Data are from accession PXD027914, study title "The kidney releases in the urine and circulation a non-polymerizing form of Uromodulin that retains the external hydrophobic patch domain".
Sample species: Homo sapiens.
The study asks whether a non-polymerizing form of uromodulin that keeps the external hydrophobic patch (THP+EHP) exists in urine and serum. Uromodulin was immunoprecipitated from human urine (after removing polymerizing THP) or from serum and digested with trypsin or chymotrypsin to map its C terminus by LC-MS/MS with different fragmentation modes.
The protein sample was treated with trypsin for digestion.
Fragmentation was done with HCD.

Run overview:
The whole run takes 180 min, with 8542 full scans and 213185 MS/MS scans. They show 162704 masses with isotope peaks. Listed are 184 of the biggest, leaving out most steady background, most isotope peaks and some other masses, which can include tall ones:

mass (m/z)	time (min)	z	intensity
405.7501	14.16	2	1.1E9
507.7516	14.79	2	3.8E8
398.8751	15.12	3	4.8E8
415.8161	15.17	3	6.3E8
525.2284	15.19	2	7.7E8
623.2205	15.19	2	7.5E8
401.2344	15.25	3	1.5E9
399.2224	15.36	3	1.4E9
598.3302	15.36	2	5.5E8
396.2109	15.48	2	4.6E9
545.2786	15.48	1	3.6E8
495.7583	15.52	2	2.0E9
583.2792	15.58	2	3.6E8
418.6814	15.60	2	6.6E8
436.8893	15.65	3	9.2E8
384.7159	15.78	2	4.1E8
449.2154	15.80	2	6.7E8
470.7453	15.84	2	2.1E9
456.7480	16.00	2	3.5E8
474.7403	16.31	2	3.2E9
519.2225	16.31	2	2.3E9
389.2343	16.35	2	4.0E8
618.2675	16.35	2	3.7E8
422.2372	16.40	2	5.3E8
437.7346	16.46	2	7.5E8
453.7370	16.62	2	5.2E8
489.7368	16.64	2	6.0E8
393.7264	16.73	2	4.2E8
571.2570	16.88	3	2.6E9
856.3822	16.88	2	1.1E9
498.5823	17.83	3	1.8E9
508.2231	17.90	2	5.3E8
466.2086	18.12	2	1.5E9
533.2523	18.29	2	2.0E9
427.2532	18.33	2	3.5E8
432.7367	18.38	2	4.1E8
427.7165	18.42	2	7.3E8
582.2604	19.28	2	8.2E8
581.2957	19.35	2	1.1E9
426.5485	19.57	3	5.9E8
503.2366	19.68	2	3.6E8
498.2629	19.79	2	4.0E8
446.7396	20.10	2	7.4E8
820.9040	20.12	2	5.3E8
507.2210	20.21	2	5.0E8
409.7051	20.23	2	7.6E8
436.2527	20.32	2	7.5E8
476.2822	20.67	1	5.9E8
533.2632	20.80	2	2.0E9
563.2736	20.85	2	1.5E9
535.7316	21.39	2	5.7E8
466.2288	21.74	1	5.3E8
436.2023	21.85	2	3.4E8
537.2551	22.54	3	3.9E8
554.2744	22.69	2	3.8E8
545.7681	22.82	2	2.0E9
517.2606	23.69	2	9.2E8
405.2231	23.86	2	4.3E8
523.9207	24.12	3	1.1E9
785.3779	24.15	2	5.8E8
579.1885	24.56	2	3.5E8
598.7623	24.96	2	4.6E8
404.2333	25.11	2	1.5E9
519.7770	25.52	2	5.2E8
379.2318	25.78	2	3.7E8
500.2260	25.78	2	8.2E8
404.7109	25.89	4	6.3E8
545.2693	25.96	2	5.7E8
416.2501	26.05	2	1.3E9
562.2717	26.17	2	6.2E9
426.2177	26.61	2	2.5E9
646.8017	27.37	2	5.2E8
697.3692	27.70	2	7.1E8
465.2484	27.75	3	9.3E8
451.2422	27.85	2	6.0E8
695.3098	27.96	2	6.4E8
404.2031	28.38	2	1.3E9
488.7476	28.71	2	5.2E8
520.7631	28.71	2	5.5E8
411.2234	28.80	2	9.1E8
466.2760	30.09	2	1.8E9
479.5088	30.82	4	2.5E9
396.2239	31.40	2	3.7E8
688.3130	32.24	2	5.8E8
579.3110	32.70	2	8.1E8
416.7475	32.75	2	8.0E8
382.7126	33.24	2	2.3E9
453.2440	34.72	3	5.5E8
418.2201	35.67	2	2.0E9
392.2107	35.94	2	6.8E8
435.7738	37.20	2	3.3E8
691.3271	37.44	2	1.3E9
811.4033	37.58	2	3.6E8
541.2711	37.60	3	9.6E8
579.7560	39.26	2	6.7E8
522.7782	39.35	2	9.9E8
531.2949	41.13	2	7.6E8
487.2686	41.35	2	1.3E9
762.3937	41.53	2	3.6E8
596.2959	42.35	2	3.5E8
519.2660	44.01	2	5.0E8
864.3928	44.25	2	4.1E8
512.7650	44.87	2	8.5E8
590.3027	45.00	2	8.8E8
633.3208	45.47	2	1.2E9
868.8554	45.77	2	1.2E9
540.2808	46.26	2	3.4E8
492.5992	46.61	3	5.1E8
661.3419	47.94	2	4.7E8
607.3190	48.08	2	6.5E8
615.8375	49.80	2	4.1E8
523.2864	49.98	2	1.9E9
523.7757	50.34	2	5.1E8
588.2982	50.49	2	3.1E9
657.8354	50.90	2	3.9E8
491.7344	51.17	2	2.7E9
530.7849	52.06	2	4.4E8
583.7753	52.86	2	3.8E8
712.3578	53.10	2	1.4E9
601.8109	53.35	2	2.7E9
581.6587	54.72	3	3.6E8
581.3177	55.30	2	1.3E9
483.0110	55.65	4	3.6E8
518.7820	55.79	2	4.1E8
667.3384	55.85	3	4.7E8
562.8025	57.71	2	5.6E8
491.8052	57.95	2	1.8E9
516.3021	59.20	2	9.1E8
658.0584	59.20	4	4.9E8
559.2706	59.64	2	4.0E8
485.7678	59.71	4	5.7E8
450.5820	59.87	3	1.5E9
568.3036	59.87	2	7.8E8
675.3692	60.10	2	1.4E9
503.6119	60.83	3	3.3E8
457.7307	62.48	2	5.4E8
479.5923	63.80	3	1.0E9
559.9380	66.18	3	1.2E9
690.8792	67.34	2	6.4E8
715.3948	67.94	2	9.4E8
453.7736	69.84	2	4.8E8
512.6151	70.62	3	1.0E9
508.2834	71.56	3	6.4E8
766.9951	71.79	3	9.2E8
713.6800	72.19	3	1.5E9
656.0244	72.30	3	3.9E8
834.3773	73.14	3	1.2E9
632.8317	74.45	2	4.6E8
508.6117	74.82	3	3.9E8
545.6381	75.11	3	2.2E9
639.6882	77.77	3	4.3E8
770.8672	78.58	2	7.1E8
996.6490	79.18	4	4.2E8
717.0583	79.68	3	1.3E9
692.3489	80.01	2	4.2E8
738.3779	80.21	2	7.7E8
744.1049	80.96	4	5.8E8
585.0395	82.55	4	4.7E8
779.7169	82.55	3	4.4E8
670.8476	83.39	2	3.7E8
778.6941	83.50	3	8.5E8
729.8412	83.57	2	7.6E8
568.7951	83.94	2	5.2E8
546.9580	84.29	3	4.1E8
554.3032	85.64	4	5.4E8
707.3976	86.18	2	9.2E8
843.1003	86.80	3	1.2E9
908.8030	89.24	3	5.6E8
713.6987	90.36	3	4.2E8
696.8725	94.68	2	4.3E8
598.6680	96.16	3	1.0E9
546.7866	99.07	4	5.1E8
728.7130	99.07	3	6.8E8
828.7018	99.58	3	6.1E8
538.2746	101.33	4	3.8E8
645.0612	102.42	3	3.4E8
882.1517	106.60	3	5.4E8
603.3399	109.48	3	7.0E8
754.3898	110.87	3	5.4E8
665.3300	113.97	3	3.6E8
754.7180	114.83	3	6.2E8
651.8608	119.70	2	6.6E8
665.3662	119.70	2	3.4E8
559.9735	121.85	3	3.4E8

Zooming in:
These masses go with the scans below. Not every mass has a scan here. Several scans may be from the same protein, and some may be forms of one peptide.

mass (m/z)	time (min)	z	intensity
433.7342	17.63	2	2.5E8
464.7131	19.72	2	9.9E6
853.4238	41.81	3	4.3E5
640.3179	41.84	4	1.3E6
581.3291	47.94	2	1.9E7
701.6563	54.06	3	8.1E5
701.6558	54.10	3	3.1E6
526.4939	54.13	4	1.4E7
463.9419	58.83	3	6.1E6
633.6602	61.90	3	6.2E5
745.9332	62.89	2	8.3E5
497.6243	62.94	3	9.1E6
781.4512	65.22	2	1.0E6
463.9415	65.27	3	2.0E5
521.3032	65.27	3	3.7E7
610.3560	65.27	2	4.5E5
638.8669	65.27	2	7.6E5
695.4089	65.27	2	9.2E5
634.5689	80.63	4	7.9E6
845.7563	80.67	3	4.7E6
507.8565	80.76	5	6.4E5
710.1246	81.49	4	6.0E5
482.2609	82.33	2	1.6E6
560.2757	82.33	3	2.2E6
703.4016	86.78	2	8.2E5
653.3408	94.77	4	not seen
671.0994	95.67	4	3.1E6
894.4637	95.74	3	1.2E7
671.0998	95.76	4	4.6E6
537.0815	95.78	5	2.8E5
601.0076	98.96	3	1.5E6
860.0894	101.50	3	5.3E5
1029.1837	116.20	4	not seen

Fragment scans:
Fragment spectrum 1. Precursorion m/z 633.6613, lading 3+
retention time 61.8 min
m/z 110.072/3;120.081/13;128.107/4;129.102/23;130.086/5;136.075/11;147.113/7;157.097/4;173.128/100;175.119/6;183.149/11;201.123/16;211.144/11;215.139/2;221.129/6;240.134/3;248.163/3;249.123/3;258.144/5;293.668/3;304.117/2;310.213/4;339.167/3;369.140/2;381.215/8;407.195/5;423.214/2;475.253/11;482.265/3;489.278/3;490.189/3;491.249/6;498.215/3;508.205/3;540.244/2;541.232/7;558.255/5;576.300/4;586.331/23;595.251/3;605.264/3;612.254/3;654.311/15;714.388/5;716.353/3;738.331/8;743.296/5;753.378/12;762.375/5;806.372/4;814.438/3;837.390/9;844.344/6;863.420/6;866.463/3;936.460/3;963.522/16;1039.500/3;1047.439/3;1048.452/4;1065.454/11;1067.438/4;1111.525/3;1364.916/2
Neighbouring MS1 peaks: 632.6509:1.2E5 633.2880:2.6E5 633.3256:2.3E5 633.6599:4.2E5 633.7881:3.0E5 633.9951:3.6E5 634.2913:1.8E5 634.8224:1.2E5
Assigned peaks:
| m/z | ion |
|---|---|
| 129.102 | y1-H2O |
| 130.086 | y1-NH3 |
| 136.075 | Y immonium |
| 147.113 | y1 |
| 248.163 | y2 |
| 310.213 | int(VPL) |
| 482.265 | y9++ |
| 491.249 | y5 |
| 654.311 | y6 |
| 738.331 | b6 |
| 753.378 | y7 |
| 837.390 | b7 |
| 866.463 | y8 |
| 936.460 | b8 |
| 963.522 | y9 |
Peptide matches:
* NKC[+57.0215]YTAVVPLVYGGETK [99%]
Further peaks fit a co-eluting peptide: TPENYPNAGLTMNYC[+57.0215]R (3+), giving y1 175.119, y3 498.215, y4 612.254, y5 743.296, y6 844.344

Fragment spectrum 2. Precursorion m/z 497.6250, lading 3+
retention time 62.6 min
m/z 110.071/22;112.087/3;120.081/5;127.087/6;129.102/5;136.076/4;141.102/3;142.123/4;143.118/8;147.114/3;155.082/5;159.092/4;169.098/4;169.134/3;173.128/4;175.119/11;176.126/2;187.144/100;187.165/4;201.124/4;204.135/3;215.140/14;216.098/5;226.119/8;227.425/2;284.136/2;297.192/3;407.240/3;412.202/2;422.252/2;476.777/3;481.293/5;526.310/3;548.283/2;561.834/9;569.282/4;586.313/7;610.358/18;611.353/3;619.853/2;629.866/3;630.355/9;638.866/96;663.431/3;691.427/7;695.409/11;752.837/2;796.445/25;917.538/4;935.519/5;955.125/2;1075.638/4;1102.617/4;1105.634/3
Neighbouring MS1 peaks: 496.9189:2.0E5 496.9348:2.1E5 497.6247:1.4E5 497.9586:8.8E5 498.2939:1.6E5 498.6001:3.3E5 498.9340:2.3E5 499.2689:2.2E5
Assigned peaks:
| m/z | ion |
|---|---|
| 112.087 | R-NH3 immonium |
| 127.087 | int(GP-CO) |
| 141.102 | int(PA-CO) |
| 155.082 | int(GP) |
| 159.092 | W immonium |
| 169.098 | int(PA) |
| 175.119 | y1 |
| 187.144 | a2 |
| 215.140 | b2 |
| 226.119 | int(GPA) |
| 407.240 | y10+++ |
| 412.202 | int(PWQ) |
| 476.777 | y7++ |
| 526.310 | y8++ |
| 561.834 | y9++ |
| 569.282 | y4-NH3 |
| 586.313 | y4 |
| 610.358 | y10++ |
| 630.355 | y11-NH3++ |
| 638.866 | y11++ |
| 695.409 | b7 |
| 796.445 | y6 |
| 935.519 | y7-NH3 |
| 1105.634 | y9-NH3 |
Peptide matches:
* TLGPAVRPLPWQR [99%]

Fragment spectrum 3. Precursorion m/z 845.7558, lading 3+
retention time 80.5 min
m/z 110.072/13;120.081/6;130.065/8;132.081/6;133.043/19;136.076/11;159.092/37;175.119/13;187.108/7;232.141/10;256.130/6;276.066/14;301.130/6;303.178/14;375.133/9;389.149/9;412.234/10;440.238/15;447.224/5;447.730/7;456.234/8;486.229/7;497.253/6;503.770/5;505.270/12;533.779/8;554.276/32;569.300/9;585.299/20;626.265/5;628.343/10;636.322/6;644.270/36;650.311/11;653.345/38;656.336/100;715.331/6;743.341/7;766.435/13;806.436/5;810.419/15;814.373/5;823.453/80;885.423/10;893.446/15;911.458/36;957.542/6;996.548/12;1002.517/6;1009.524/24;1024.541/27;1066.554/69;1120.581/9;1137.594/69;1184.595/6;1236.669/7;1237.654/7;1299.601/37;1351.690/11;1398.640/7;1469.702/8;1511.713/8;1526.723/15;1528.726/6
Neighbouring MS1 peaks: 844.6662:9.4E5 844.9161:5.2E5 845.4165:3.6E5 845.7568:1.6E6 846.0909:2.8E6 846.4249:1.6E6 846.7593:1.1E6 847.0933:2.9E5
Assigned peaks:
| m/z | ion |
|---|---|
| 110.072 | H immonium |
| 133.043 | C(cam) immonium |
| 159.092 | W immonium |
| 175.119 | y1 |
| 187.108 | a2 |
| 232.141 | y2 |
| 256.130 | int(PGT) |
| 276.066 | int(C[+57.0215]D) |
| 301.130 | int(GWG) |
| 303.178 | y3 |
| 375.133 | int(C[+57.0215]DV) |
| 389.149 | int(LC[+57.0215]D) |
| 412.234 | y8++ |
| 440.238 | y4 |
| 447.224 | b9-H2O++ |
| 456.234 | b9++ |
| 486.229 | b4 |
| 503.770 | b10-H2O++ |
| 505.270 | y9++ |
| 533.779 | y10++ |
| 554.276 | y5 |
| 569.300 | y11++ |
| 585.299 | b5 |
| 628.343 | a6 |
| 636.322 | y6-NH3 |
| 644.270 | int(PGTLC[+57.0215]D) |
| 650.311 | b12++ |
| 653.345 | y6 |
| 656.336 | b6 |
| 766.435 | y7 |
| 806.436 | y8-NH3 |
| 810.419 | b8 |
| 823.453 | y8 |
| 885.423 | b17++ |
| 893.446 | b9-H2O |
| 911.458 | b9 |
| 996.548 | a10 |
| 1009.524 | y9 |
| 1024.541 | b10 |
| 1066.554 | y10 |
| 1120.581 | y11-NH3 |
| 1137.594 | y11 |
| 1184.595 | b11 |
| 1236.669 | y12 |
| 1299.601 | b12 |
| 1351.690 | y13 |
| 1469.702 | b14 |
| 1511.713 | y14 |
| 1526.723 | b15 |
Peptide matches:
* VDRDVAPGTLC[+57.0215]DVAGWGIVNHAGR [99%]

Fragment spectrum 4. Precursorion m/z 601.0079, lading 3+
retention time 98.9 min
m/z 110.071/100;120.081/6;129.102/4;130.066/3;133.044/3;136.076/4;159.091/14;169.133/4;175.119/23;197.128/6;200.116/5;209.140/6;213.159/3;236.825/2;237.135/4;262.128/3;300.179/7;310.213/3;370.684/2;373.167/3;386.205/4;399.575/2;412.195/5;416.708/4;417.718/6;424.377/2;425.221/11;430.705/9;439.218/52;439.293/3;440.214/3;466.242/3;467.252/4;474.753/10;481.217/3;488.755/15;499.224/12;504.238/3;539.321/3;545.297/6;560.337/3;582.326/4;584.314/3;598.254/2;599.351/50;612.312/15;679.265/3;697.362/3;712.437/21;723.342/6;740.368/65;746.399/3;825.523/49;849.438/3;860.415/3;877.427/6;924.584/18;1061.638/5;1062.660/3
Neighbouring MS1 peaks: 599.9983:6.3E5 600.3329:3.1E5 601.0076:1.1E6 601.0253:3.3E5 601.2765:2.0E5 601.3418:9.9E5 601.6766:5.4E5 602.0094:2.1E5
Assigned peaks:
| m/z | ion |
|---|---|
| 110.071 | H immonium |
| 169.133 | int(PV-CO) |
| 175.119 | y1 |
| 197.128 | int(PV) |
| 200.116 | b1 |
| 209.140 | int(HV-CO) |
| 213.159 | int(VL) |
| 237.135 | int(HV) |
| 300.179 | y5++ |
| 310.213 | int(LPV) |
| 370.684 | b6++ |
| 386.205 | y3-NH3 |
| 412.195 | b3 |
| 430.705 | b7-NH3++ |
| 439.218 | b7++ |
| 466.242 | int(SLQH) |
| 481.217 | b4-H2O |
| 488.755 | b8++ |
| 499.224 | b4 |
| 545.297 | b9++ |
| 582.326 | y5-NH3 |
| 584.314 | a5 |
| 599.351 | y5 |
| 612.312 | b5 |
| 712.437 | y6 |
| 723.342 | b6-NH3 |
| 740.368 | b6 |
| 825.523 | y7 |
| 849.438 | a7 |
| 860.415 | b7-NH3 |
| 877.427 | b7 |
| 924.584 | y8 |
| 1061.638 | y9 |
Peptide matches:
* [+43.0058]-RPDSLQHVLLPVLDR [80%]
* anything else [20%]

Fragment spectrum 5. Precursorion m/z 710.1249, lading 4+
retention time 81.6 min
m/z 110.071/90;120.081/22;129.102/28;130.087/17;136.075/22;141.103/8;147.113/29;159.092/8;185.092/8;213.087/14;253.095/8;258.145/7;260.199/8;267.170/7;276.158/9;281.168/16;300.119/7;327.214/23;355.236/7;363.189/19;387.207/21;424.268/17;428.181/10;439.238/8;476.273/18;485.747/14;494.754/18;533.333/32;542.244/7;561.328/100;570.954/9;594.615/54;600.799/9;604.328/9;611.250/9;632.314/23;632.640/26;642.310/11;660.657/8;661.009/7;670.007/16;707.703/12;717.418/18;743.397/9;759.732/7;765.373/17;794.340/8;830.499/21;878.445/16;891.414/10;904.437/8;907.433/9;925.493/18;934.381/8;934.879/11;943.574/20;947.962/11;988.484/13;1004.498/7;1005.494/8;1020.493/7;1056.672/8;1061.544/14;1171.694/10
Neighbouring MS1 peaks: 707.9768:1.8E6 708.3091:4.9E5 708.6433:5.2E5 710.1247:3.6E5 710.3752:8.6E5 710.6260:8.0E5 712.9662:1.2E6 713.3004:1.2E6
Assigned peaks:
| m/z | ion |
|---|---|
| 110.071 | H immonium |
| 129.102 | y1-H2O |
| 130.087 | y1-NH3 |
| 147.113 | y1 |
| 185.092 | int(PD-CO) |
| 213.087 | int(PD) |
| 253.095 | int(DH) |
| 258.145 | y2-H2O |
| 276.158 | y2 |
| 281.168 | b5++ |
| 300.119 | int(PDS) |
| 327.214 | b3 |
| 355.236 | int(LLQ) |
| 363.189 | y3 |
| 387.207 | b7++ |
| 424.268 | b4 |
| 428.181 | int(PDSQ) |
| 476.273 | y4 |
| 485.747 | b9-H2O++ |
| 494.754 | b9++ |
| 533.333 | a5 |
| 542.244 | int(PDTID) |
| 561.328 | b5 |
| 594.615 | b16+++ |
| 600.799 | b11++ |
| 604.328 | y5 |
| 632.314 | b17+++ |
| 642.310 | b12-H2O++ |
| 670.007 | b18+++ |
| 707.703 | b19+++ |
| 717.418 | y6 |
| 759.732 | y20+++ |
| 765.373 | b14++ |
| 830.499 | y7 |
| 891.414 | b16++ |
| 925.493 | y16++ |
| 943.574 | y8 |
| 947.962 | b17++ |
| 988.484 | b9 |
| 1004.498 | b18++ |
| 1056.672 | y9 |
| 1171.694 | y10 |
Peptide matches:
* RAVPHPDSQPDTIDHDLLLLQLSEK [99%]

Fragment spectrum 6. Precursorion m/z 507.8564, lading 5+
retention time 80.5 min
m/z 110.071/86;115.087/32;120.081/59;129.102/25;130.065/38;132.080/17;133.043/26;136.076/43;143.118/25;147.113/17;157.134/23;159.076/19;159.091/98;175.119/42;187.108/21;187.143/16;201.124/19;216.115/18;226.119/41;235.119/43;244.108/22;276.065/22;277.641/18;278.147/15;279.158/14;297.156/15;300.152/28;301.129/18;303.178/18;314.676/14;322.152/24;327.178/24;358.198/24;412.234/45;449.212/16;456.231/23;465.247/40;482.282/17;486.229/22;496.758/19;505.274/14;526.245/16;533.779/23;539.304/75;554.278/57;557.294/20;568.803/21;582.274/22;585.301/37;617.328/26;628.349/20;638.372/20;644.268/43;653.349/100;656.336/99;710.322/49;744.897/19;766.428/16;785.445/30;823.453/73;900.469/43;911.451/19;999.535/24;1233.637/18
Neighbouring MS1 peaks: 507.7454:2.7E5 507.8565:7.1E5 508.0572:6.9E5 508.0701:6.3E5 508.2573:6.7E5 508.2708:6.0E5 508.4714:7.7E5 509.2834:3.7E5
The same neutral mass as scan 3, in a different charge state and at about the same time. Recurring here: that scan's y3, y5, y6, y7, y8, y8++, y9++ and y10++.
Assigned peaks:
| m/z | ion |
|---|---|
| 110.071 | H immonium |
| 133.043 | C(cam) immonium |
| 159.076 | int(GT) |
| 159.091 | W immonium |
| 175.119 | y1 |
| 187.108 | a2 |
| 216.115 | int(GW-CO) |
| 226.119 | int(APG) |
| 244.108 | int(GW) |
| 276.065 | int(C[+57.0215]D) |
| 277.641 | y5++ |
| 301.129 | int(GWG) |
| 303.178 | y3 |
| 327.178 | y6++ |
| 412.234 | y8++ |
| 456.231 | b9++ |
| 486.229 | b4 |
| 496.758 | y9-NH3++ |
| 505.274 | y9++ |
| 533.779 | y10++ |
| 554.278 | y5 |
| 585.301 | b5 |
| 644.268 | int(PGTLC[+57.0215]D) |
| 653.349 | y6 |
| 656.336 | b6 |
| 766.428 | y7 |
| 823.453 | y8 |
| 911.451 | b9 |
Peptide matches:
* VDRDVAPGTLC[+57.0215]DVAGWGIVNHAGR [99%]

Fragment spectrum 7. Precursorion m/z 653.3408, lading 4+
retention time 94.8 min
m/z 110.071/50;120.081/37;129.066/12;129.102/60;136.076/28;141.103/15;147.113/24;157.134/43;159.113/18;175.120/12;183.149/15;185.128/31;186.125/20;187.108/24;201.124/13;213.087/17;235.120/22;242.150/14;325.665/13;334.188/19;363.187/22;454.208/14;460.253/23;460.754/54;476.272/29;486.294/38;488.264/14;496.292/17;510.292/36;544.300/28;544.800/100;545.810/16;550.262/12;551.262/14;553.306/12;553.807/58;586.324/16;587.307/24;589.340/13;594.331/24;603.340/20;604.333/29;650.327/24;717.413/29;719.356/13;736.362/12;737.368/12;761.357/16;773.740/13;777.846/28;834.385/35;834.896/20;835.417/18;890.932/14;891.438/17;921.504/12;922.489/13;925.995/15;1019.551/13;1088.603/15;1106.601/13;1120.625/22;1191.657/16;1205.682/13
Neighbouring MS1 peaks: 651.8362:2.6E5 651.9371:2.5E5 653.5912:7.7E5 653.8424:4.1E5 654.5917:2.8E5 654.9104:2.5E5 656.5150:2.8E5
Against scan 5, this peptide measures about 227.14 Da lighter. Shared peaks include that scan's y1, y3, y4, y5 and y6. Moved by the same mass, divided by the ion's charge: that scan's b5 to 334.188 (b3 here), b9 to 761.357 (b7 here), b16++ to 777.846 (b14++ here), b17++ to 834.385 (b15++ here), b18++ to 890.932 (b16++ here).
Assigned peaks:
| m/z | ion |
|---|---|
| 110.071 | H immonium |
| 129.102 | y1-H2O |
| 147.113 | y1 |
| 334.188 | b3 |
| 363.187 | y3 |
| 476.272 | y4 |
| 586.324 | y5-H2O |
| 587.307 | y5-NH3 |
| 604.333 | y5 |
| 717.413 | y6 |
| 761.357 | b7 |
| 777.846 | b14++ |
| 834.385 | b15++ |
| 890.932 | b16++ |
| 891.438 | b16++ isotope |
Peptide matches:
* VPHPDSQPDTIDHDLLLLQLSEK [90%]

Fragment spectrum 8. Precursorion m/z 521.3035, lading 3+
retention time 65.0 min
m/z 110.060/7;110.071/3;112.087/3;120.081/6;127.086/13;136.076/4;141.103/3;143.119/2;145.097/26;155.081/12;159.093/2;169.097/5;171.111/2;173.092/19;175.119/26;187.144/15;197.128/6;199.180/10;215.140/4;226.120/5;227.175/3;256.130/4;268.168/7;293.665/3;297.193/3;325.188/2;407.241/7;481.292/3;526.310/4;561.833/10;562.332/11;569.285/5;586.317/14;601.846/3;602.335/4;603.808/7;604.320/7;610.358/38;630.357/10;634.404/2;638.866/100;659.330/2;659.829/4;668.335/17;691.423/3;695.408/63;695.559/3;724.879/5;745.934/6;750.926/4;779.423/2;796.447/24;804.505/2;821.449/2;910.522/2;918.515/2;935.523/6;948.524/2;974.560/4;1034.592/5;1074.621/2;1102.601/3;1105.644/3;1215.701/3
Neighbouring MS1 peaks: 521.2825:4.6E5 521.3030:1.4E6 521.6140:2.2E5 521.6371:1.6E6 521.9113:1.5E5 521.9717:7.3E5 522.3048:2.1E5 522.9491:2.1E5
Compared with scan 2, the neutral mass is about 71.04 Da heavier. Shared peaks include scan 2's y1, y4, y6, y8++, y9++ and y11++.
Assigned peaks:
| m/z | ion |
|---|---|
| 112.087 | R-NH3 immonium |
| 141.103 | int(PA-CO) |
| 143.119 | int(LG-CO) |
| 145.097 | a2 |
| 155.081 | b2-H2O |
| 159.093 | W immonium |
| 169.097 | int(PA) |
| 171.111 | int(LG) |
| 173.092 | b2 |
| 175.119 | y1 |
| 187.144 | int(TL-CO) |
| 197.128 | int(TL-H2O) |
| 215.140 | int(TL) |
| 226.120 | int(GPA) |
| 268.168 | b3-H2O |
| 325.188 | b4-H2O |
| 526.310 | y8++ |
| 561.833 | y9++ |
| 562.332 | y9++ isotope |
| 569.285 | y4-NH3 |
| 586.317 | y4 |
| 601.846 | y10-NH3++ |
| 610.358 | b7 |
| 634.404 | int(PAVRPL) |
| 638.866 | y11++ |
| 695.408 | y12++ |
| 745.934 | y13++ |
| 779.423 | y6-NH3 |
| 796.447 | y6 |
| 935.523 | y7-NH3 |
| 1034.592 | y8-NH3 |
Peptide matches:
* ATLGPAVRPLPWQR [99%]

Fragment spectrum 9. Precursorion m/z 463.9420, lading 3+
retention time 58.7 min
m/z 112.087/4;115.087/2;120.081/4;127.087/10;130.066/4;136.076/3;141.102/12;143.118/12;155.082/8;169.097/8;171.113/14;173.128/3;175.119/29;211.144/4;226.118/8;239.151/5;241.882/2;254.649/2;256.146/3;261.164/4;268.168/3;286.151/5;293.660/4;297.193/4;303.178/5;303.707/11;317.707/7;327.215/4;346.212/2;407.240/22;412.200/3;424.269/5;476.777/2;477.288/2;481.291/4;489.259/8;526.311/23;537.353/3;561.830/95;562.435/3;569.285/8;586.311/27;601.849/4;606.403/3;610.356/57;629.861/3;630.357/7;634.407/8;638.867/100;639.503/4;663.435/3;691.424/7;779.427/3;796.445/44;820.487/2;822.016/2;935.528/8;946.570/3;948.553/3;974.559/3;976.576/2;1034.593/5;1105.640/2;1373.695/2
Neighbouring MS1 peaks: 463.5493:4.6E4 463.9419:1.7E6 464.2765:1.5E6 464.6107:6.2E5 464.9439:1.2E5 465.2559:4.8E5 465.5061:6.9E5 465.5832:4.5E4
Relative to scan 2, this peptide measures about 101.05 Da lighter. Shared peaks include that scan's y4, y6, y7++, y8++, y9++, y10++, y10+++ and y11++.
Assigned peaks:
| m/z | ion |
|---|---|
| 112.087 | R-NH3 immonium |
| 127.087 | int(GP-CO) |
| 141.102 | int(PA-CO) |
| 143.118 | a2 |
| 155.082 | int(GP) |
| 169.097 | int(PA) |
| 171.113 | b2 |
| 175.119 | y1 |
| 211.144 | int(PL) |
| 226.118 | int(GPA) |
| 268.168 | b3 |
| 286.151 | y2-NH3 |
| 293.660 | y4++ |
| 303.178 | y2 |
| 327.215 | int(AVR) |
| 346.212 | b7++ |
| 407.240 | y10+++ |
| 412.200 | int(PWQ) |
| 424.269 | int(PAVR) |
| 476.777 | y7++ |
| 489.259 | y3 |
| 526.311 | y8++ |
| 561.830 | y9++ |
| 569.285 | y4-NH3 |
| 586.311 | y4 |
| 601.849 | y10-NH3++ |
| 610.356 | y10++ |
| 630.357 | y11-NH3++ |
| 634.407 | int(PAVRPL) |
| 638.867 | y11++ |
| 691.424 | b7 |
| 779.427 | y6-NH3 |
| 796.445 | y6 |
| 935.528 | y7-NH3 |
| 1034.593 | y8-NH3 |
Peptide matches:
* LGPAVRPLPWQR [99%]

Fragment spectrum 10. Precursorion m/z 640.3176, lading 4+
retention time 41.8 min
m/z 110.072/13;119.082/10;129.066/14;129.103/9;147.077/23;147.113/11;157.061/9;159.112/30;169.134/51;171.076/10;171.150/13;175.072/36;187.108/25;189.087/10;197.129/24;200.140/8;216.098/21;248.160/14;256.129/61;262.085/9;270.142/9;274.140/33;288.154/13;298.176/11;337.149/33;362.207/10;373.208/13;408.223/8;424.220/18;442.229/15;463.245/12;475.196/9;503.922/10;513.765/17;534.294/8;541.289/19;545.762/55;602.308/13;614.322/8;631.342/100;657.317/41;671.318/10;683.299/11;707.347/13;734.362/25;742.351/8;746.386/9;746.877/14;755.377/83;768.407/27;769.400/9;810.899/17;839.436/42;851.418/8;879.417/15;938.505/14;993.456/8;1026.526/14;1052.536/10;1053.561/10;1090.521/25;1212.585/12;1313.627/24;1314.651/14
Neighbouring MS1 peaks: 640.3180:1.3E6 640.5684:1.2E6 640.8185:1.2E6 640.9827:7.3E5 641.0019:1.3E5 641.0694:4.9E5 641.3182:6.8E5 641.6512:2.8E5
Assigned peaks:
| m/z | ion |
|---|---|
| 110.072 | H immonium |
| 129.103 | y1-H2O |
| 147.077 | a2 |
| 147.113 | y1 |
| 157.061 | b2-H2O |
| 159.112 | int(SV-CO) |
| 169.134 | int(PV-CO) |
| 171.076 | int(TS-H2O) |
| 175.072 | b2 |
| 187.108 | int(SV) |
| 189.087 | int(TS) |
| 197.129 | int(PV) |
| 216.098 | int(SQ) |
| 248.160 | y2 |
| 256.129 | b3-H2O |
| 262.085 | int(TC[+57.0215]) |
| 270.142 | int(PAT) |
| 274.140 | b3 |
| 288.154 | int(SVT) |
| 298.176 | int(PVT) |
| 362.207 | y3 |
| 373.208 | b4 |
| 442.229 | b5-H2O |
| 475.196 | int(VTC[+57.0215]N) |
| 503.922 | y14+++ |
| 534.294 | y5 |
| 614.322 | y6-NH3 |
| 631.342 | y6 |
| 657.317 | y12++ |
| 671.318 | int(PVTC[+57.0215]NV) |
| 755.377 | y14++ |
| 768.407 | y7 |
| 810.899 | y15-NH3++ |
| 839.436 | y8 |
| 938.505 | y9 |
| 1090.521 | b22-NH3++ |
| 1212.585 | y11 |
| 1313.627 | y12 |
Peptide matches:
* SSVVSVTSSSQPVTC[+57.0215]NVAHPATNTK [99%]

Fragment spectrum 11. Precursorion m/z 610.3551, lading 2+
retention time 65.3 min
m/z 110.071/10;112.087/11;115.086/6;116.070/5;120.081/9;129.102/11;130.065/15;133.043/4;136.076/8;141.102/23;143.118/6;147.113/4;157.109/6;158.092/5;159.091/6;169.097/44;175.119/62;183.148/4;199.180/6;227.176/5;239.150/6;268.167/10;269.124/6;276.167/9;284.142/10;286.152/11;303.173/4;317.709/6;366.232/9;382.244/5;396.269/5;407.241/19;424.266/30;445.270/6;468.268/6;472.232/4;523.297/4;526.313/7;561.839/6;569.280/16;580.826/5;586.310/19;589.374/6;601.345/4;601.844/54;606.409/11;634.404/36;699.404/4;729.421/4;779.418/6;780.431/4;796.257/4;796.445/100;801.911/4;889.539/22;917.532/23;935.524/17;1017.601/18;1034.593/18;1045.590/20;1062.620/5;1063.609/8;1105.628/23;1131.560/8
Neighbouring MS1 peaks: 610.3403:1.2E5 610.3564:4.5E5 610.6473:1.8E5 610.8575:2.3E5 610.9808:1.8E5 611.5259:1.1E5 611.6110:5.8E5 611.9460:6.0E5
Against scan 9, the neutral mass is about 170.11 Da lighter. Shared peaks include that scan's y1, y2, y4, y6, y8++ and y9++.
Assigned peaks:
| m/z | ion |
|---|---|
| 112.087 | R-NH3 immonium |
| 141.102 | a2 |
| 157.109 | y1-H2O |
| 158.092 | y1-NH3 |
| 159.091 | W immonium |
| 169.097 | b2 |
| 175.119 | y1 |
| 268.167 | b3 |
| 284.142 | int(PW) |
| 286.152 | y2-NH3 |
| 303.173 | y2 |
| 317.709 | b6++ |
| 366.232 | b7++ |
| 396.269 | a4 |
| 407.241 | b4-NH3 |
| 424.266 | b4 |
| 468.268 | y7-NH3++ |
| 472.232 | y3-NH3 |
| 523.297 | b9++ |
| 526.313 | y8++ |
| 561.839 | y9++ |
| 569.280 | y4-NH3 |
| 586.310 | y4 |
| 601.345 | precursor-H2O++ |
| 601.844 | precursor-NH3++ |
| 606.409 | a6 |
| 634.404 | b6 |
| 699.404 | y5 |
| 779.418 | y6-NH3 |
| 796.445 | y6 |
| 889.539 | a8 |
| 917.532 | b8 |
| 935.524 | y7-NH3 |
| 1017.601 | a9 |
| 1034.593 | y8-NH3 |
| 1045.590 | b9 |
| 1105.628 | y9-NH3 |
Peptide matches:
* PAVRPLPWQR [99%]

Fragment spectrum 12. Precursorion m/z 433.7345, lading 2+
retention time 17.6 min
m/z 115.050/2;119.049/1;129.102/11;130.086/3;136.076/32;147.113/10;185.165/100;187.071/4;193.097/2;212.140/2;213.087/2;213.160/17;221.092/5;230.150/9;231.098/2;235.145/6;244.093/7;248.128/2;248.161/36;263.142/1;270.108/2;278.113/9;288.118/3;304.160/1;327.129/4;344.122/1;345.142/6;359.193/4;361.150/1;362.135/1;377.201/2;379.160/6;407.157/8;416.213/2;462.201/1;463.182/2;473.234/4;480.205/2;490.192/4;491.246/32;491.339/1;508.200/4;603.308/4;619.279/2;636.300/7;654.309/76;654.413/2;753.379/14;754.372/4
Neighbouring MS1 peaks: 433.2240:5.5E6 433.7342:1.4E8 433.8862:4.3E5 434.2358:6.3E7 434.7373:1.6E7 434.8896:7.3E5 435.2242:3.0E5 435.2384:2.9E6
Relative to scan 1, this peptide measures about 1032.51 Da lighter. The peaks in common include scan 1's y1, y2, y5, y6 and y7.
Assigned peaks:
| m/z | ion |
|---|---|
| 115.050 | int(GG) |
| 129.102 | y1-H2O |
| 130.086 | y1-NH3 |
| 136.076 | Y immonium |
| 147.113 | y1 |
| 185.165 | a2 |
| 187.071 | int(GE) |
| 193.097 | int(YG-CO) |
| 213.087 | int(ET-H2O) |
| 213.160 | b2 |
| 221.092 | int(YG) |
| 230.150 | y2-H2O |
| 231.098 | int(ET) |
| 244.093 | int(GGE) |
| 248.161 | y2 |
| 270.108 | int(GET-H2O) |
| 278.113 | int(YGG) |
| 288.118 | int(GET) |
| 345.142 | int(GGET) |
| 359.193 | y3-H2O |
| 377.201 | y3 |
| 407.157 | int(YGGE) |
| 416.213 | y4-H2O |
| 473.234 | y5-H2O |
| 491.246 | y5 |
| 636.300 | y6-H2O |
| 654.309 | y6 |
| 753.379 | y7 |
Peptide matches:
* LVYGGETK [99%]

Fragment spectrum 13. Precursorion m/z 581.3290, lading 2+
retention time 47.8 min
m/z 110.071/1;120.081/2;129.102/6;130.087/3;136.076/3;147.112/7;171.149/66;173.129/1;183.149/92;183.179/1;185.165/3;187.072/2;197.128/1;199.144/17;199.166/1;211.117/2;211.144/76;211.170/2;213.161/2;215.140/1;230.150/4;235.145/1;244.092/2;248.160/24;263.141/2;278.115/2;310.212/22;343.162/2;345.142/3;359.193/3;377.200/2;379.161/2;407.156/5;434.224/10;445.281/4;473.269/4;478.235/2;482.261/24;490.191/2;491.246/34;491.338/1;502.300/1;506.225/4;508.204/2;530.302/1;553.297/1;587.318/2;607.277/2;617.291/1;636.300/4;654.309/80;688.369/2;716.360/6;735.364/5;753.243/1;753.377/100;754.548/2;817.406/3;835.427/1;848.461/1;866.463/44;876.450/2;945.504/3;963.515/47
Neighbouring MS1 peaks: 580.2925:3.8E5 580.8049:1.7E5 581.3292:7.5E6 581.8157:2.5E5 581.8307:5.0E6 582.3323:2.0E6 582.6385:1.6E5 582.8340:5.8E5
Against scan 12, this peptide measures about 295.19 Da heavier. Recurring here: scan 12's y1, y2, y3, y5, y6 and y7.
Assigned peaks:
| m/z | ion |
|---|---|
| 129.102 | y1-H2O |
| 130.087 | y1-NH3 |
| 136.076 | Y immonium |
| 147.112 | y1 |
| 171.149 | a2 |
| 183.149 | int(PL-CO) |
| 185.165 | int(LV-CO) |
| 187.072 | int(GE) |
| 197.128 | int(VP) |
| 199.144 | b2 |
| 211.144 | int(PL) |
| 213.161 | int(LV) |
| 230.150 | y2-H2O |
| 235.145 | int(VY-CO) |
| 244.092 | int(GGE) |
| 248.160 | y2 |
| 263.141 | int(VY) |
| 278.115 | int(YGG) |
| 310.212 | int(VPL) |
| 345.142 | int(GGET) |
| 359.193 | y3-H2O |
| 377.200 | y3 |
| 407.156 | int(YGGE) |
| 434.224 | y4 |
| 482.261 | y9++ |
| 491.246 | y5 |
| 587.318 | int(PLVYGG) |
| 636.300 | y6-H2O |
| 654.309 | y6 |
| 735.364 | y7-H2O |
| 753.377 | y7 |
| 866.463 | y8 |
| 945.504 | y9-H2O |
| 963.515 | y9 |
Peptide matches:
* VVPLVYGGETK [99%]

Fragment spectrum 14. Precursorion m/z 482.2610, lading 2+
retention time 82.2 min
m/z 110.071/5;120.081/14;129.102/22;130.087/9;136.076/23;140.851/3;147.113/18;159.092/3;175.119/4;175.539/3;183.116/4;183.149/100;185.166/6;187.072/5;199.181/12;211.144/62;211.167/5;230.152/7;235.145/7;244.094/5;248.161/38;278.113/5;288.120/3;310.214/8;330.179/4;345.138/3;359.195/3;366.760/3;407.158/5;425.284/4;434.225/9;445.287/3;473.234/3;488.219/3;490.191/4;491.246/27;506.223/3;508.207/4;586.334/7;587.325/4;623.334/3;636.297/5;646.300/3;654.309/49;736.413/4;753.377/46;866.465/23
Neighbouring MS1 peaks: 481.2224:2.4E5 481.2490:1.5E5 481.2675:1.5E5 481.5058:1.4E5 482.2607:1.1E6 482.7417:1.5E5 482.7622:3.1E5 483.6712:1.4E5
Against scan 12, this peptide measures about 97.05 Da heavier. Shared peaks include that scan's y1, y2, y5, y6 and y7. Moved by the same mass: that scan's b2 to 310.214 (b3 here).
Assigned peaks:
| m/z | ion |
|---|---|
| 129.102 | y1-H2O |
| 130.087 | y1-NH3 |
| 136.076 | Y immonium |
| 147.113 | y1 |
| 183.149 | a2 |
| 187.072 | int(GE) |
| 211.144 | b2 |
| 230.152 | y2-H2O |
| 244.094 | int(GGE) |
| 248.161 | y2 |
| 278.113 | int(YGG) |
| 288.120 | int(GET) |
| 310.214 | b3 |
| 345.138 | int(GGET) |
| 359.195 | y3-H2O |
| 407.158 | int(YGGE) |
| 434.225 | y4 |
| 473.234 | y5-H2O |
| 491.246 | y5 |
| 587.325 | b6 |
| 636.297 | y6-H2O |
| 654.309 | y6 |
| 753.377 | y7 |
| 866.465 | y8 |
Peptide matches:
* PLVYGGETK [99%]

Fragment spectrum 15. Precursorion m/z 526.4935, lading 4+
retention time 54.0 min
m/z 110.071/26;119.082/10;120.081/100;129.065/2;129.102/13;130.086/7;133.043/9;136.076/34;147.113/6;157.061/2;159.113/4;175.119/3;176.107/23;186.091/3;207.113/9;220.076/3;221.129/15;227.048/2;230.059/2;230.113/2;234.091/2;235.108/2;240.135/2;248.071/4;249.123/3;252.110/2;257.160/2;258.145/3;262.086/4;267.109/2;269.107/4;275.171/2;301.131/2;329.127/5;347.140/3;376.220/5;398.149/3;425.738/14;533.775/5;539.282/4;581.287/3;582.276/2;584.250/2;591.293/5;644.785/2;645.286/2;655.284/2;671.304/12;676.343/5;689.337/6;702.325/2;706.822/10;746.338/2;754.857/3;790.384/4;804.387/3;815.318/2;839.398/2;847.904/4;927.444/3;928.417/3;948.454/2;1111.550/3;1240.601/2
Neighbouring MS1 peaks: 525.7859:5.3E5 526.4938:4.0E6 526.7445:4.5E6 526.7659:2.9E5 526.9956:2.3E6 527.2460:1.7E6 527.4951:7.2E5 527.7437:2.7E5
Assigned peaks:
| m/z | ion |
|---|---|
| 110.071 | H immonium |
| 120.081 | F immonium |
| 129.102 | y1-H2O |
| 130.086 | y1-NH3 |
| 133.043 | C(cam) immonium |
| 136.076 | Y immonium |
| 147.113 | y1 |
| 220.076 | int(C[+57.0215]S-CO) |
| 221.129 | a2 |
| 230.059 | int(C[+57.0215]S-H2O) |
| 230.113 | int(TQ) |
| 234.091 | int(TC[+57.0215]-CO) |
| 248.071 | int(C[+57.0215]S) |
| 249.123 | b2 |
| 252.110 | int(HN) |
| 257.160 | y2-H2O |
| 258.145 | y2-NH3 |
| 262.086 | int(TC[+57.0215]) |
| 267.109 | int(HE) |
| 269.107 | int(MH) |
| 275.171 | y2 |
| 301.131 | int(HY) |
| 329.127 | int(C[+57.0215]SV-H2O) |
| 347.140 | int(C[+57.0215]SV) |
| 376.220 | y3 |
| 398.149 | int(MHE) |
| 539.282 | y4 |
| 676.343 | y5 |
| 689.337 | y11++ |
| 746.338 | y12-NH3++ |
| 754.857 | y12++ |
| 790.384 | y6 |
| 804.387 | y13++ |
| 839.398 | y14-NH3++ |
| 847.904 | y14++ |
| 927.444 | y7 |
| 1240.601 | y10 |
Peptide matches:
* FTC[+57.0215]SVMHEALHNHYTQK [99%]

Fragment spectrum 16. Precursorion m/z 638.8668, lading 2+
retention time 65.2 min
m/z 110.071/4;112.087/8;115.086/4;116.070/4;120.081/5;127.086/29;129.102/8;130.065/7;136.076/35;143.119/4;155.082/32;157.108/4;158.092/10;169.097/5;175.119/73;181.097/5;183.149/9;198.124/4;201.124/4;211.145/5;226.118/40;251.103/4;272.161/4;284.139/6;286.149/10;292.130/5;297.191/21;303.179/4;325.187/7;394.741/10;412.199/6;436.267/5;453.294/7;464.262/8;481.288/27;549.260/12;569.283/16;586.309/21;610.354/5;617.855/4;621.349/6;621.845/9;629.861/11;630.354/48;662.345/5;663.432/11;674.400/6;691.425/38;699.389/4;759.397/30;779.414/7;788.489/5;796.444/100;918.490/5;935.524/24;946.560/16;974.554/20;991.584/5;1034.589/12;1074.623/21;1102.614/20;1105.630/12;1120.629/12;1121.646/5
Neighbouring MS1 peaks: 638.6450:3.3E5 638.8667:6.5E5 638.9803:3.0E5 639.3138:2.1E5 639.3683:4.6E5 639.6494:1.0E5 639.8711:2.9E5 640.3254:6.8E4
Compared with scan 11, the neutral mass is about 57.02 Da heavier. The two peak together, so the shorter may have broken off the longer in the ion source. The peaks in common include scan 11's y1, y2, y4, y5 and y6. Moved by the same mass, divided by the ion's charge: scan 11's b2 to 226.118 (b3 here), b3 to 325.187 (b4 here), b4 to 481.288 (b5 here), b6 to 691.425 (b7 here), b7++ to 394.741 (b8++ here).
Assigned peaks:
| m/z | ion |
|---|---|
| 112.087 | R-NH3 immonium |
| 127.086 | a2 |
| 155.082 | b2 |
| 157.108 | y1-H2O |
| 158.092 | y1-NH3 |
| 169.097 | int(PA) |
| 175.119 | y1 |
| 183.149 | int(PL-CO) |
| 198.124 | a3 |
| 211.145 | int(PL) |
| 226.118 | b3 |
| 284.139 | int(PW) |
| 286.149 | y2-NH3 |
| 297.191 | a4 |
| 303.179 | y2 |
| 325.187 | b4 |
| 394.741 | b8++ |
| 412.199 | int(PWQ) |
| 453.294 | a5 |
| 464.262 | b5-NH3 |
| 481.288 | b5 |
| 569.283 | y4-NH3 |
| 586.309 | y4 |
| 610.354 | y10++ |
| 629.861 | precursor-H2O++ |
| 630.354 | precursor-NH3++ |
| 663.432 | a7 |
| 674.400 | b7-NH3 |
| 691.425 | b7 |
| 699.389 | y5 |
| 779.414 | y6-NH3 |
| 796.444 | y6 |
| 935.524 | y7-NH3 |
| 946.560 | a9 |
| 974.554 | b9 |
| 1034.589 | y8-NH3 |
| 1074.623 | a10 |
| 1102.614 | b10 |
| 1105.630 | y9-NH3 |
Peptide matches:
* GPAVRPLPWQR [99%]

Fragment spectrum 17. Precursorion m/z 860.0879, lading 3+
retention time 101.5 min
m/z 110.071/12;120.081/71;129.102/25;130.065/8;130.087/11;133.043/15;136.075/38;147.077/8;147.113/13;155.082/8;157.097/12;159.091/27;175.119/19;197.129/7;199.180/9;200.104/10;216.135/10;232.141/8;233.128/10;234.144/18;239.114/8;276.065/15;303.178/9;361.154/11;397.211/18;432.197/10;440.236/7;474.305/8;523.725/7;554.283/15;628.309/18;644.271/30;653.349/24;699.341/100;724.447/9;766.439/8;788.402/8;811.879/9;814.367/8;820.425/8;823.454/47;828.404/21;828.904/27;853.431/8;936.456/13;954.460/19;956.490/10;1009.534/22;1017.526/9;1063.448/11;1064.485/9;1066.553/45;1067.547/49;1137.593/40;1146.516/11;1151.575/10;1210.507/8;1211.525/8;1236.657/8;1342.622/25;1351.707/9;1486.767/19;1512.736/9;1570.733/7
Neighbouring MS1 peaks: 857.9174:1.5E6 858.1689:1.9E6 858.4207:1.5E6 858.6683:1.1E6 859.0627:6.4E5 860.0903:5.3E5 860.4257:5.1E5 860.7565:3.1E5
Against scan 6, the neutral mass is about 43.00 Da heavier. Recurring here: that scan's y1, y3, y5, y6, y7 and y8. Moved by the same mass: scan 6's b5 to 628.309, b6 to 699.341, b9 to 954.460.
Assigned peaks:
| m/z | ion |
|---|---|
| 110.071 | H immonium |
| 133.043 | C(cam) immonium |
| 155.082 | int(PG) |
| 159.091 | W immonium |
| 175.119 | y1 |
| 232.141 | y2 |
| 276.065 | int(C[+57.0215]D) |
| 303.178 | y3 |
| 440.236 | y4 |
| 554.283 | y5 |
| 628.309 | b5 |
| 644.271 | int(PGTLC[+57.0215]D) |
| 653.349 | y6 |
| 699.341 | b6 |
| 766.439 | y7 |
| 823.454 | y8 |
| 853.431 | b8 |
| 936.456 | b9-H2O |
| 954.460 | b9 |
| 1009.534 | y9 |
| 1066.553 | y10 |
| 1067.547 | b10 |
| 1137.593 | y11 |
| 1236.657 | y12 |
| 1342.622 | b12 |
| 1351.707 | y13 |
| 1512.736 | b14 |
Peptide matches:
* [+43.0058]-VDRDVAPGTLC[+57.0215]DVAGWGIVNHAGR [80%]
* anything else [20%]

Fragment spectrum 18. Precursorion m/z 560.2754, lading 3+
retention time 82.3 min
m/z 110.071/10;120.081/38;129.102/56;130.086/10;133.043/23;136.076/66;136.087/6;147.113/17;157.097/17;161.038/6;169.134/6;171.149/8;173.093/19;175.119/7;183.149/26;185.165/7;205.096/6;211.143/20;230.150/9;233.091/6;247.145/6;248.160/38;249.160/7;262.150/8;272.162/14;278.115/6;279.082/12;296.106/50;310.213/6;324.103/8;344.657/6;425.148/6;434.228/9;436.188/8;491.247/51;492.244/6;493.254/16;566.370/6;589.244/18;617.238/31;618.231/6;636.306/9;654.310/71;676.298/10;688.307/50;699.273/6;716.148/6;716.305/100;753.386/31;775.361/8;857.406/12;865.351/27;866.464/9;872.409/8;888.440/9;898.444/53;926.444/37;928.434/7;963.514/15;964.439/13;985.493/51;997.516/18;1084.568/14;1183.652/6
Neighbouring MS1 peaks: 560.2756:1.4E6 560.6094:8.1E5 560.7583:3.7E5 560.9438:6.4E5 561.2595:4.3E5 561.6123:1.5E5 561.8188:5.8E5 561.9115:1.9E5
Assigned peaks: none made
Peptide matches: not identified

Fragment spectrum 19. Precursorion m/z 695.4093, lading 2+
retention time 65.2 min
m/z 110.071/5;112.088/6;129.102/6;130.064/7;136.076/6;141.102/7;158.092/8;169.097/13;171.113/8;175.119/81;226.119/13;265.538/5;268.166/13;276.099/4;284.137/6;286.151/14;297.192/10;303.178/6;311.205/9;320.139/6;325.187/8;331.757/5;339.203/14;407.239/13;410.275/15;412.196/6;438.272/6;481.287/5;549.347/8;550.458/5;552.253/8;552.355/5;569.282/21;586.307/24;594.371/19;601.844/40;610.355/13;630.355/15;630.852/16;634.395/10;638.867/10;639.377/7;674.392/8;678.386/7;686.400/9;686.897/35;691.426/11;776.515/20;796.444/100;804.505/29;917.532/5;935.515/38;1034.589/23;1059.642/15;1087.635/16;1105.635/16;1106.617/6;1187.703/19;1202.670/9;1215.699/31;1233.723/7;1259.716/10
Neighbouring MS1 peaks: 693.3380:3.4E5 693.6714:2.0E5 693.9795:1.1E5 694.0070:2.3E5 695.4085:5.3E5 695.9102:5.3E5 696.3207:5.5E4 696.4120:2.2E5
Same neutral mass as scan 9, at another charge, but 7 min later. The peaks in common include that scan's b3, b7, y1, y2, y4, y6, y10++ and y11++.
Assigned peaks:
| m/z | ion |
|---|---|
| 112.088 | R-NH3 immonium |
| 141.102 | int(PA-CO) |
| 158.092 | y1-NH3 |
| 169.097 | int(PA) |
| 171.113 | b2 |
| 175.119 | y1 |
| 226.119 | int(GPA) |
| 268.166 | b3 |
| 284.137 | int(PW) |
| 286.151 | y2-NH3 |
| 303.178 | y2 |
| 311.205 | a4 |
| 325.187 | int(GPAV) |
| 339.203 | b4 |
| 410.275 | a5 |
| 412.196 | int(PWQ) |
| 438.272 | b5 |
| 569.282 | y4-NH3 |
| 586.307 | y4 |
| 594.371 | b6 |
| 601.844 | y10-NH3++ |
| 610.355 | y10++ |
| 630.355 | y11-NH3++ |
| 630.852 | y11-NH3++ isotope |
| 638.867 | y11++ |
| 674.392 | b7-NH3 |
| 686.400 | precursor-H2O++ |
| 686.897 | precursor-NH3++ |
| 691.426 | b7 |
| 776.515 | a8 |
| 796.444 | y6 |
| 804.505 | b8 |
| 935.515 | y7-NH3 |
| 1034.589 | y8-NH3 |
| 1059.642 | a10 |
| 1087.635 | b10 |
| 1105.635 | y9-NH3 |
| 1187.703 | a11 |
| 1202.670 | y10-NH3 |
| 1215.699 | b11 |
Peptide matches:
* LGPAVRPLPWQR [99%]

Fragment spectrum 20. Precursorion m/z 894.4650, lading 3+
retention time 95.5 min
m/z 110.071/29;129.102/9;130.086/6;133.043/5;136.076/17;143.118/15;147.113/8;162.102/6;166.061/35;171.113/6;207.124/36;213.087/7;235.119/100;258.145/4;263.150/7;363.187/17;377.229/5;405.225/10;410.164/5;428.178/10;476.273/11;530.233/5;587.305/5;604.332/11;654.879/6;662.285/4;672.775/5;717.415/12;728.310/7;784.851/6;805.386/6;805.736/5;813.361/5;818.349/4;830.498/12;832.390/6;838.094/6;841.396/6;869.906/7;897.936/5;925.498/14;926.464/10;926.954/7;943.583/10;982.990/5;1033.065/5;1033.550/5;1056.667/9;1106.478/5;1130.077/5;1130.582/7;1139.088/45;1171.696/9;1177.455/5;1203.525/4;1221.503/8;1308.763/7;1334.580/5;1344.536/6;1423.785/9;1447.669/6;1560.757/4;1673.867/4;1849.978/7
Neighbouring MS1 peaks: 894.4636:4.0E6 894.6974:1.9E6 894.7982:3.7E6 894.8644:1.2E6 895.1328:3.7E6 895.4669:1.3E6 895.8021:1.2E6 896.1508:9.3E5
Against scan 7, the neutral mass is about 71.04 Da heavier. Shared peaks include that scan's y1, y3, y4, y5 and y6. Shifted by that mass, divided by the ion's charge: scan 7's b3 to 405.225 (b4 here), b7 to 832.390 (b8 here), b14++ to 813.361 (b15++ here), b15++ to 869.906 (b16++ here).
Assigned peaks:
| m/z | ion |
|---|---|
| 110.071 | H immonium |
| 129.102 | y1-H2O |
| 130.086 | y1-NH3 |
| 143.118 | a2 |
| 147.113 | y1 |
| 171.113 | b2 |
| 207.124 | int(PH-CO) |
| 213.087 | int(PD) |
| 235.119 | int(PH) |
| 258.145 | y2-H2O |
| 363.187 | y3 |
| 377.229 | a4 |
| 405.225 | b4 |
| 428.178 | int(PDSQ) |
| 476.273 | y4 |
| 587.305 | y5-NH3 |
| 604.332 | y5 |
| 654.879 | y11++ |
| 662.285 | int(PHPDSQ) |
| 717.415 | y6 |
| 813.361 | b15++ |
| 830.498 | y7 |
| 832.390 | b8 |
| 869.906 | b16++ |
| 925.498 | y16++ |
| 943.583 | y8 |
| 982.990 | b18++ |
| 1056.667 | y9 |
| 1130.077 | y20-H2O++ |
| 1130.582 | y20-NH3++ |
| 1139.088 | y20++ |
| 1171.696 | y10 |
| 1308.763 | y11 |
| 1423.785 | y12 |
| 1849.978 | y16 |
Peptide matches:
* AVPHPDSQPDTIDHDLLLLQLSEK [99%]

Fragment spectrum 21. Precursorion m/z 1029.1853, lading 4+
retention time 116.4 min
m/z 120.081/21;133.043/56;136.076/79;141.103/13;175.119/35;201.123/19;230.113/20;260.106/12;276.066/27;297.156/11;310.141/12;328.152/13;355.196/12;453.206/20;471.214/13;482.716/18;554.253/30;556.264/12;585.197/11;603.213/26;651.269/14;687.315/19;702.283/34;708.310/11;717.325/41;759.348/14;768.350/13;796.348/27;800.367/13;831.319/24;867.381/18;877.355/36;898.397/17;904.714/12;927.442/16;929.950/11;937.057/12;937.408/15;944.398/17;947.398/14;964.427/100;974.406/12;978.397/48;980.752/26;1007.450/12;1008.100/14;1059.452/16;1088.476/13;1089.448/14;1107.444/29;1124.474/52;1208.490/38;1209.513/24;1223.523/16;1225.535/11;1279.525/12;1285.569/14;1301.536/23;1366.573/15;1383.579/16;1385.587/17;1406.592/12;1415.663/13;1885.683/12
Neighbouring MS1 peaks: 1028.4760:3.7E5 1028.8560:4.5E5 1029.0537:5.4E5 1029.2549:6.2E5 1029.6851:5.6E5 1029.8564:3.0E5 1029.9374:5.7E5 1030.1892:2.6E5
Assigned peaks:
| m/z | ion |
|---|---|
| 133.043 | a1 |
| 136.076 | Y immonium |
| 175.119 | y1 |
| 201.123 | int(VT) |
| 230.113 | int(TQ) |
| 276.066 | b2 |
| 310.141 | int(PTE-H2O) |
| 328.152 | int(PTE) |
| 453.206 | y3 |
| 554.253 | y4 |
| 556.264 | int(PTEVE) |
| 585.197 | b5-H2O |
| 603.213 | b5 |
| 702.283 | b6 |
| 717.325 | y5 |
| 831.319 | b7 |
| 877.355 | y6 |
| 944.398 | b8 |
| 978.397 | y7 |
| 1089.448 | y8-H2O |
| 1107.444 | y8 |
| 1208.490 | y9 |
| 1279.525 | y10 |
| 1301.536 | b11 |
| 1366.573 | y11 |
| 1885.683 | y15 |
Peptide matches:
* C[+57.0215]DPTEVELDNQIVTATQSNIC[+57.0215]DEDSATETC[+57.0215]YTYDR [99%]

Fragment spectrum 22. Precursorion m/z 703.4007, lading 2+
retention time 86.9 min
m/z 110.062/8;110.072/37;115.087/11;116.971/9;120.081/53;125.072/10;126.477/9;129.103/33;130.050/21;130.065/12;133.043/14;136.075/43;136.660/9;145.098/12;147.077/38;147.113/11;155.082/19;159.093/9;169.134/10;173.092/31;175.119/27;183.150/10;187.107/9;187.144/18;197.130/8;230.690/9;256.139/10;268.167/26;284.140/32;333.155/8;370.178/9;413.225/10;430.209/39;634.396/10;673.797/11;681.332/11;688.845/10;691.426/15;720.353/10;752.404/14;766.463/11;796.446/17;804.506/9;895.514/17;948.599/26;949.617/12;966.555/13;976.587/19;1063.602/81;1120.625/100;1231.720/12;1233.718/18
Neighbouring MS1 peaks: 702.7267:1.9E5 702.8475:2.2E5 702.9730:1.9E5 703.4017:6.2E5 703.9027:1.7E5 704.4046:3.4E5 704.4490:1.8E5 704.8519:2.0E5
Assigned peaks:
| m/z | ion |
|---|---|
| 130.050 | y1-NH3 |
| 145.098 | a2 |
| 147.077 | y1 |
| 155.082 | b2-H2O |
| 159.093 | W immonium |
| 173.092 | b2 |
| 268.167 | b3-H2O |
| 284.140 | int(PW) |
| 333.155 | y2 |
| 430.209 | y3 |
| 766.463 | b8 |
| 796.446 | y6 |
| 895.514 | y7 |
| 948.599 | a10 |
| 966.555 | y8 |
| 976.587 | b10 |
| 1063.602 | y9 |
| 1120.625 | y10 |
| 1233.718 | y11 |
Peptide matches:
* ATLGPAVRPLPWQ [99%]

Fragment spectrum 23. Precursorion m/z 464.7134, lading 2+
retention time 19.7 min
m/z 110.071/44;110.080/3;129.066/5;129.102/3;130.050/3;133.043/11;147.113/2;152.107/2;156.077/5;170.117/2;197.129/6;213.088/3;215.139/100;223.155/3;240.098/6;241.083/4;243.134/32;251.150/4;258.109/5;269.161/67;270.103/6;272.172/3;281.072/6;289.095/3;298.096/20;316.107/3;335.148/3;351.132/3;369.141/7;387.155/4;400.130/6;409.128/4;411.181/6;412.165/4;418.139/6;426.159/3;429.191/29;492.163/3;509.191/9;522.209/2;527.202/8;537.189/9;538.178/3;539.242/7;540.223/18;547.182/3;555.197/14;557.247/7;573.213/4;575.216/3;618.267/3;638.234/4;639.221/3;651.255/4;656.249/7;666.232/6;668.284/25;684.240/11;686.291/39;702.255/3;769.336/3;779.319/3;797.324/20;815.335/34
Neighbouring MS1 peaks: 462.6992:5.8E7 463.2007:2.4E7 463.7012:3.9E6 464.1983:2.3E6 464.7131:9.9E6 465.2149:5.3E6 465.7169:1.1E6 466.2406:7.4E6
Assigned peaks:
| m/z | ion |
|---|---|
| 110.071 | H immonium |
| 133.043 | C(cam) immonium |
| 215.139 | a2 |
| 240.098 | int(EQ-H2O) |
| 243.134 | b2 |
| 251.150 | y2-H2O |
| 258.109 | int(EQ) |
| 269.161 | y2 |
| 270.103 | int(C[+57.0215]H-CO) |
| 289.095 | int(QC[+57.0215]) |
| 298.096 | int(C[+57.0215]H) |
| 400.130 | int(EQC[+57.0215]-H2O) |
| 411.181 | y3-H2O |
| 418.139 | int(EQC[+57.0215]) |
| 429.191 | y3 |
| 539.242 | y4-H2O |
| 540.223 | y4-NH3 |
| 547.182 | int(EEQC[+57.0215]) |
| 555.197 | int(EQC[+57.0215]H) |
| 557.247 | y4 |
| 668.284 | y5-H2O |
| 686.291 | y5 |
| 779.319 | b6-H2O |
| 797.324 | b6 |
| 815.335 | y6 |
Peptide matches:
* LEEQC[+57.0215]HI [99%]

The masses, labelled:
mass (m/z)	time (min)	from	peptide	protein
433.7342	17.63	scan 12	LVYGGETK	JCHAIN
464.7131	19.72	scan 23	LEEQC[+57.0215]HI	LGB of Bos taurus, a contaminant
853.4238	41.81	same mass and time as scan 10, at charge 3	SSVVSVTSSSQPVTC[+57.0215]NVAHPATNTK	-
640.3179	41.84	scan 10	SSVVSVTSSSQPVTC[+57.0215]NVAHPATNTK	-
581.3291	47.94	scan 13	VVPLVYGGETK	JCHAIN
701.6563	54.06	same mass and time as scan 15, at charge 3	FTC[+57.0215]SVMHEALHNHYTQK	-
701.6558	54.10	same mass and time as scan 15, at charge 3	FTC[+57.0215]SVMHEALHNHYTQK	-
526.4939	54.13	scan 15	FTC[+57.0215]SVMHEALHNHYTQK	-
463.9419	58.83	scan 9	LGPAVRPLPWQR	CFD
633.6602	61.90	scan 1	NKC[+57.0215]YTAVVPLVYGGETK	JCHAIN
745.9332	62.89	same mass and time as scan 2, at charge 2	TLGPAVRPLPWQR	CFD
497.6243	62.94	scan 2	TLGPAVRPLPWQR	CFD
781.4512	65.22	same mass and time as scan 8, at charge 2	ATLGPAVRPLPWQR	CFD
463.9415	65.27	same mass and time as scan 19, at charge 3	LGPAVRPLPWQR	CFD
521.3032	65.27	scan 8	ATLGPAVRPLPWQR	CFD
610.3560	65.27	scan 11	PAVRPLPWQR	CFD
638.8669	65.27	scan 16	GPAVRPLPWQR	CFD
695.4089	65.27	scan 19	LGPAVRPLPWQR	CFD
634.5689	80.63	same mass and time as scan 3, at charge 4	VDRDVAPGTLC[+57.0215]DVAGWGIVNHAGR	CFD
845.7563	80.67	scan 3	VDRDVAPGTLC[+57.0215]DVAGWGIVNHAGR	CFD
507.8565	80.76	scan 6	VDRDVAPGTLC[+57.0215]DVAGWGIVNHAGR	CFD
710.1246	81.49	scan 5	RAVPHPDSQPDTIDHDLLLLQLSEK	CFD
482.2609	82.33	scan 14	PLVYGGETK	JCHAIN
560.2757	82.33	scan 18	unassigned	-
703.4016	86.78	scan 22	ATLGPAVRPLPWQ	CFD
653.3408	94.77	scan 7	VPHPDSQPDTIDHDLLLLQLSEK	CFD
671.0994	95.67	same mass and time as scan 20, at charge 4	AVPHPDSQPDTIDHDLLLLQLSEK	CFD
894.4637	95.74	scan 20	AVPHPDSQPDTIDHDLLLLQLSEK	CFD
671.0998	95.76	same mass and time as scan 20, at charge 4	AVPHPDSQPDTIDHDLLLLQLSEK	CFD
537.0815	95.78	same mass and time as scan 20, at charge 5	AVPHPDSQPDTIDHDLLLLQLSEK	CFD
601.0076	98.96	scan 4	[+43.0058]-RPDSLQHVLLPVLDR (uncertain)	CFD, if the peptide is right
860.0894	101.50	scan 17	[+43.0058]-VDRDVAPGTLC[+57.0215]DVAGWGIVNHAGR (uncertain)	CFD, if the peptide is right
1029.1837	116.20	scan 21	C[+57.0215]DPTEVELDNQIVTATQSNIC[+57.0215]DEDSATETC[+57.0215]YTYDR	JCHAIN

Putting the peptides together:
- Scans 1, 12, 13, 14 and 21: 5 peptides of Immunoglobulin J chain (JCHAIN, P01591). These scans cover residues 94-145 of its 159 residues.
- Scans 2, 3, 5, 6, 7, 8, 9, 11, 16, 19, 20 and 22: 10 peptides of Complement factor D (CFD, P00746). These scans cover residues 99-161 of its 253 residues. Scans 4 and 17 may belong here too.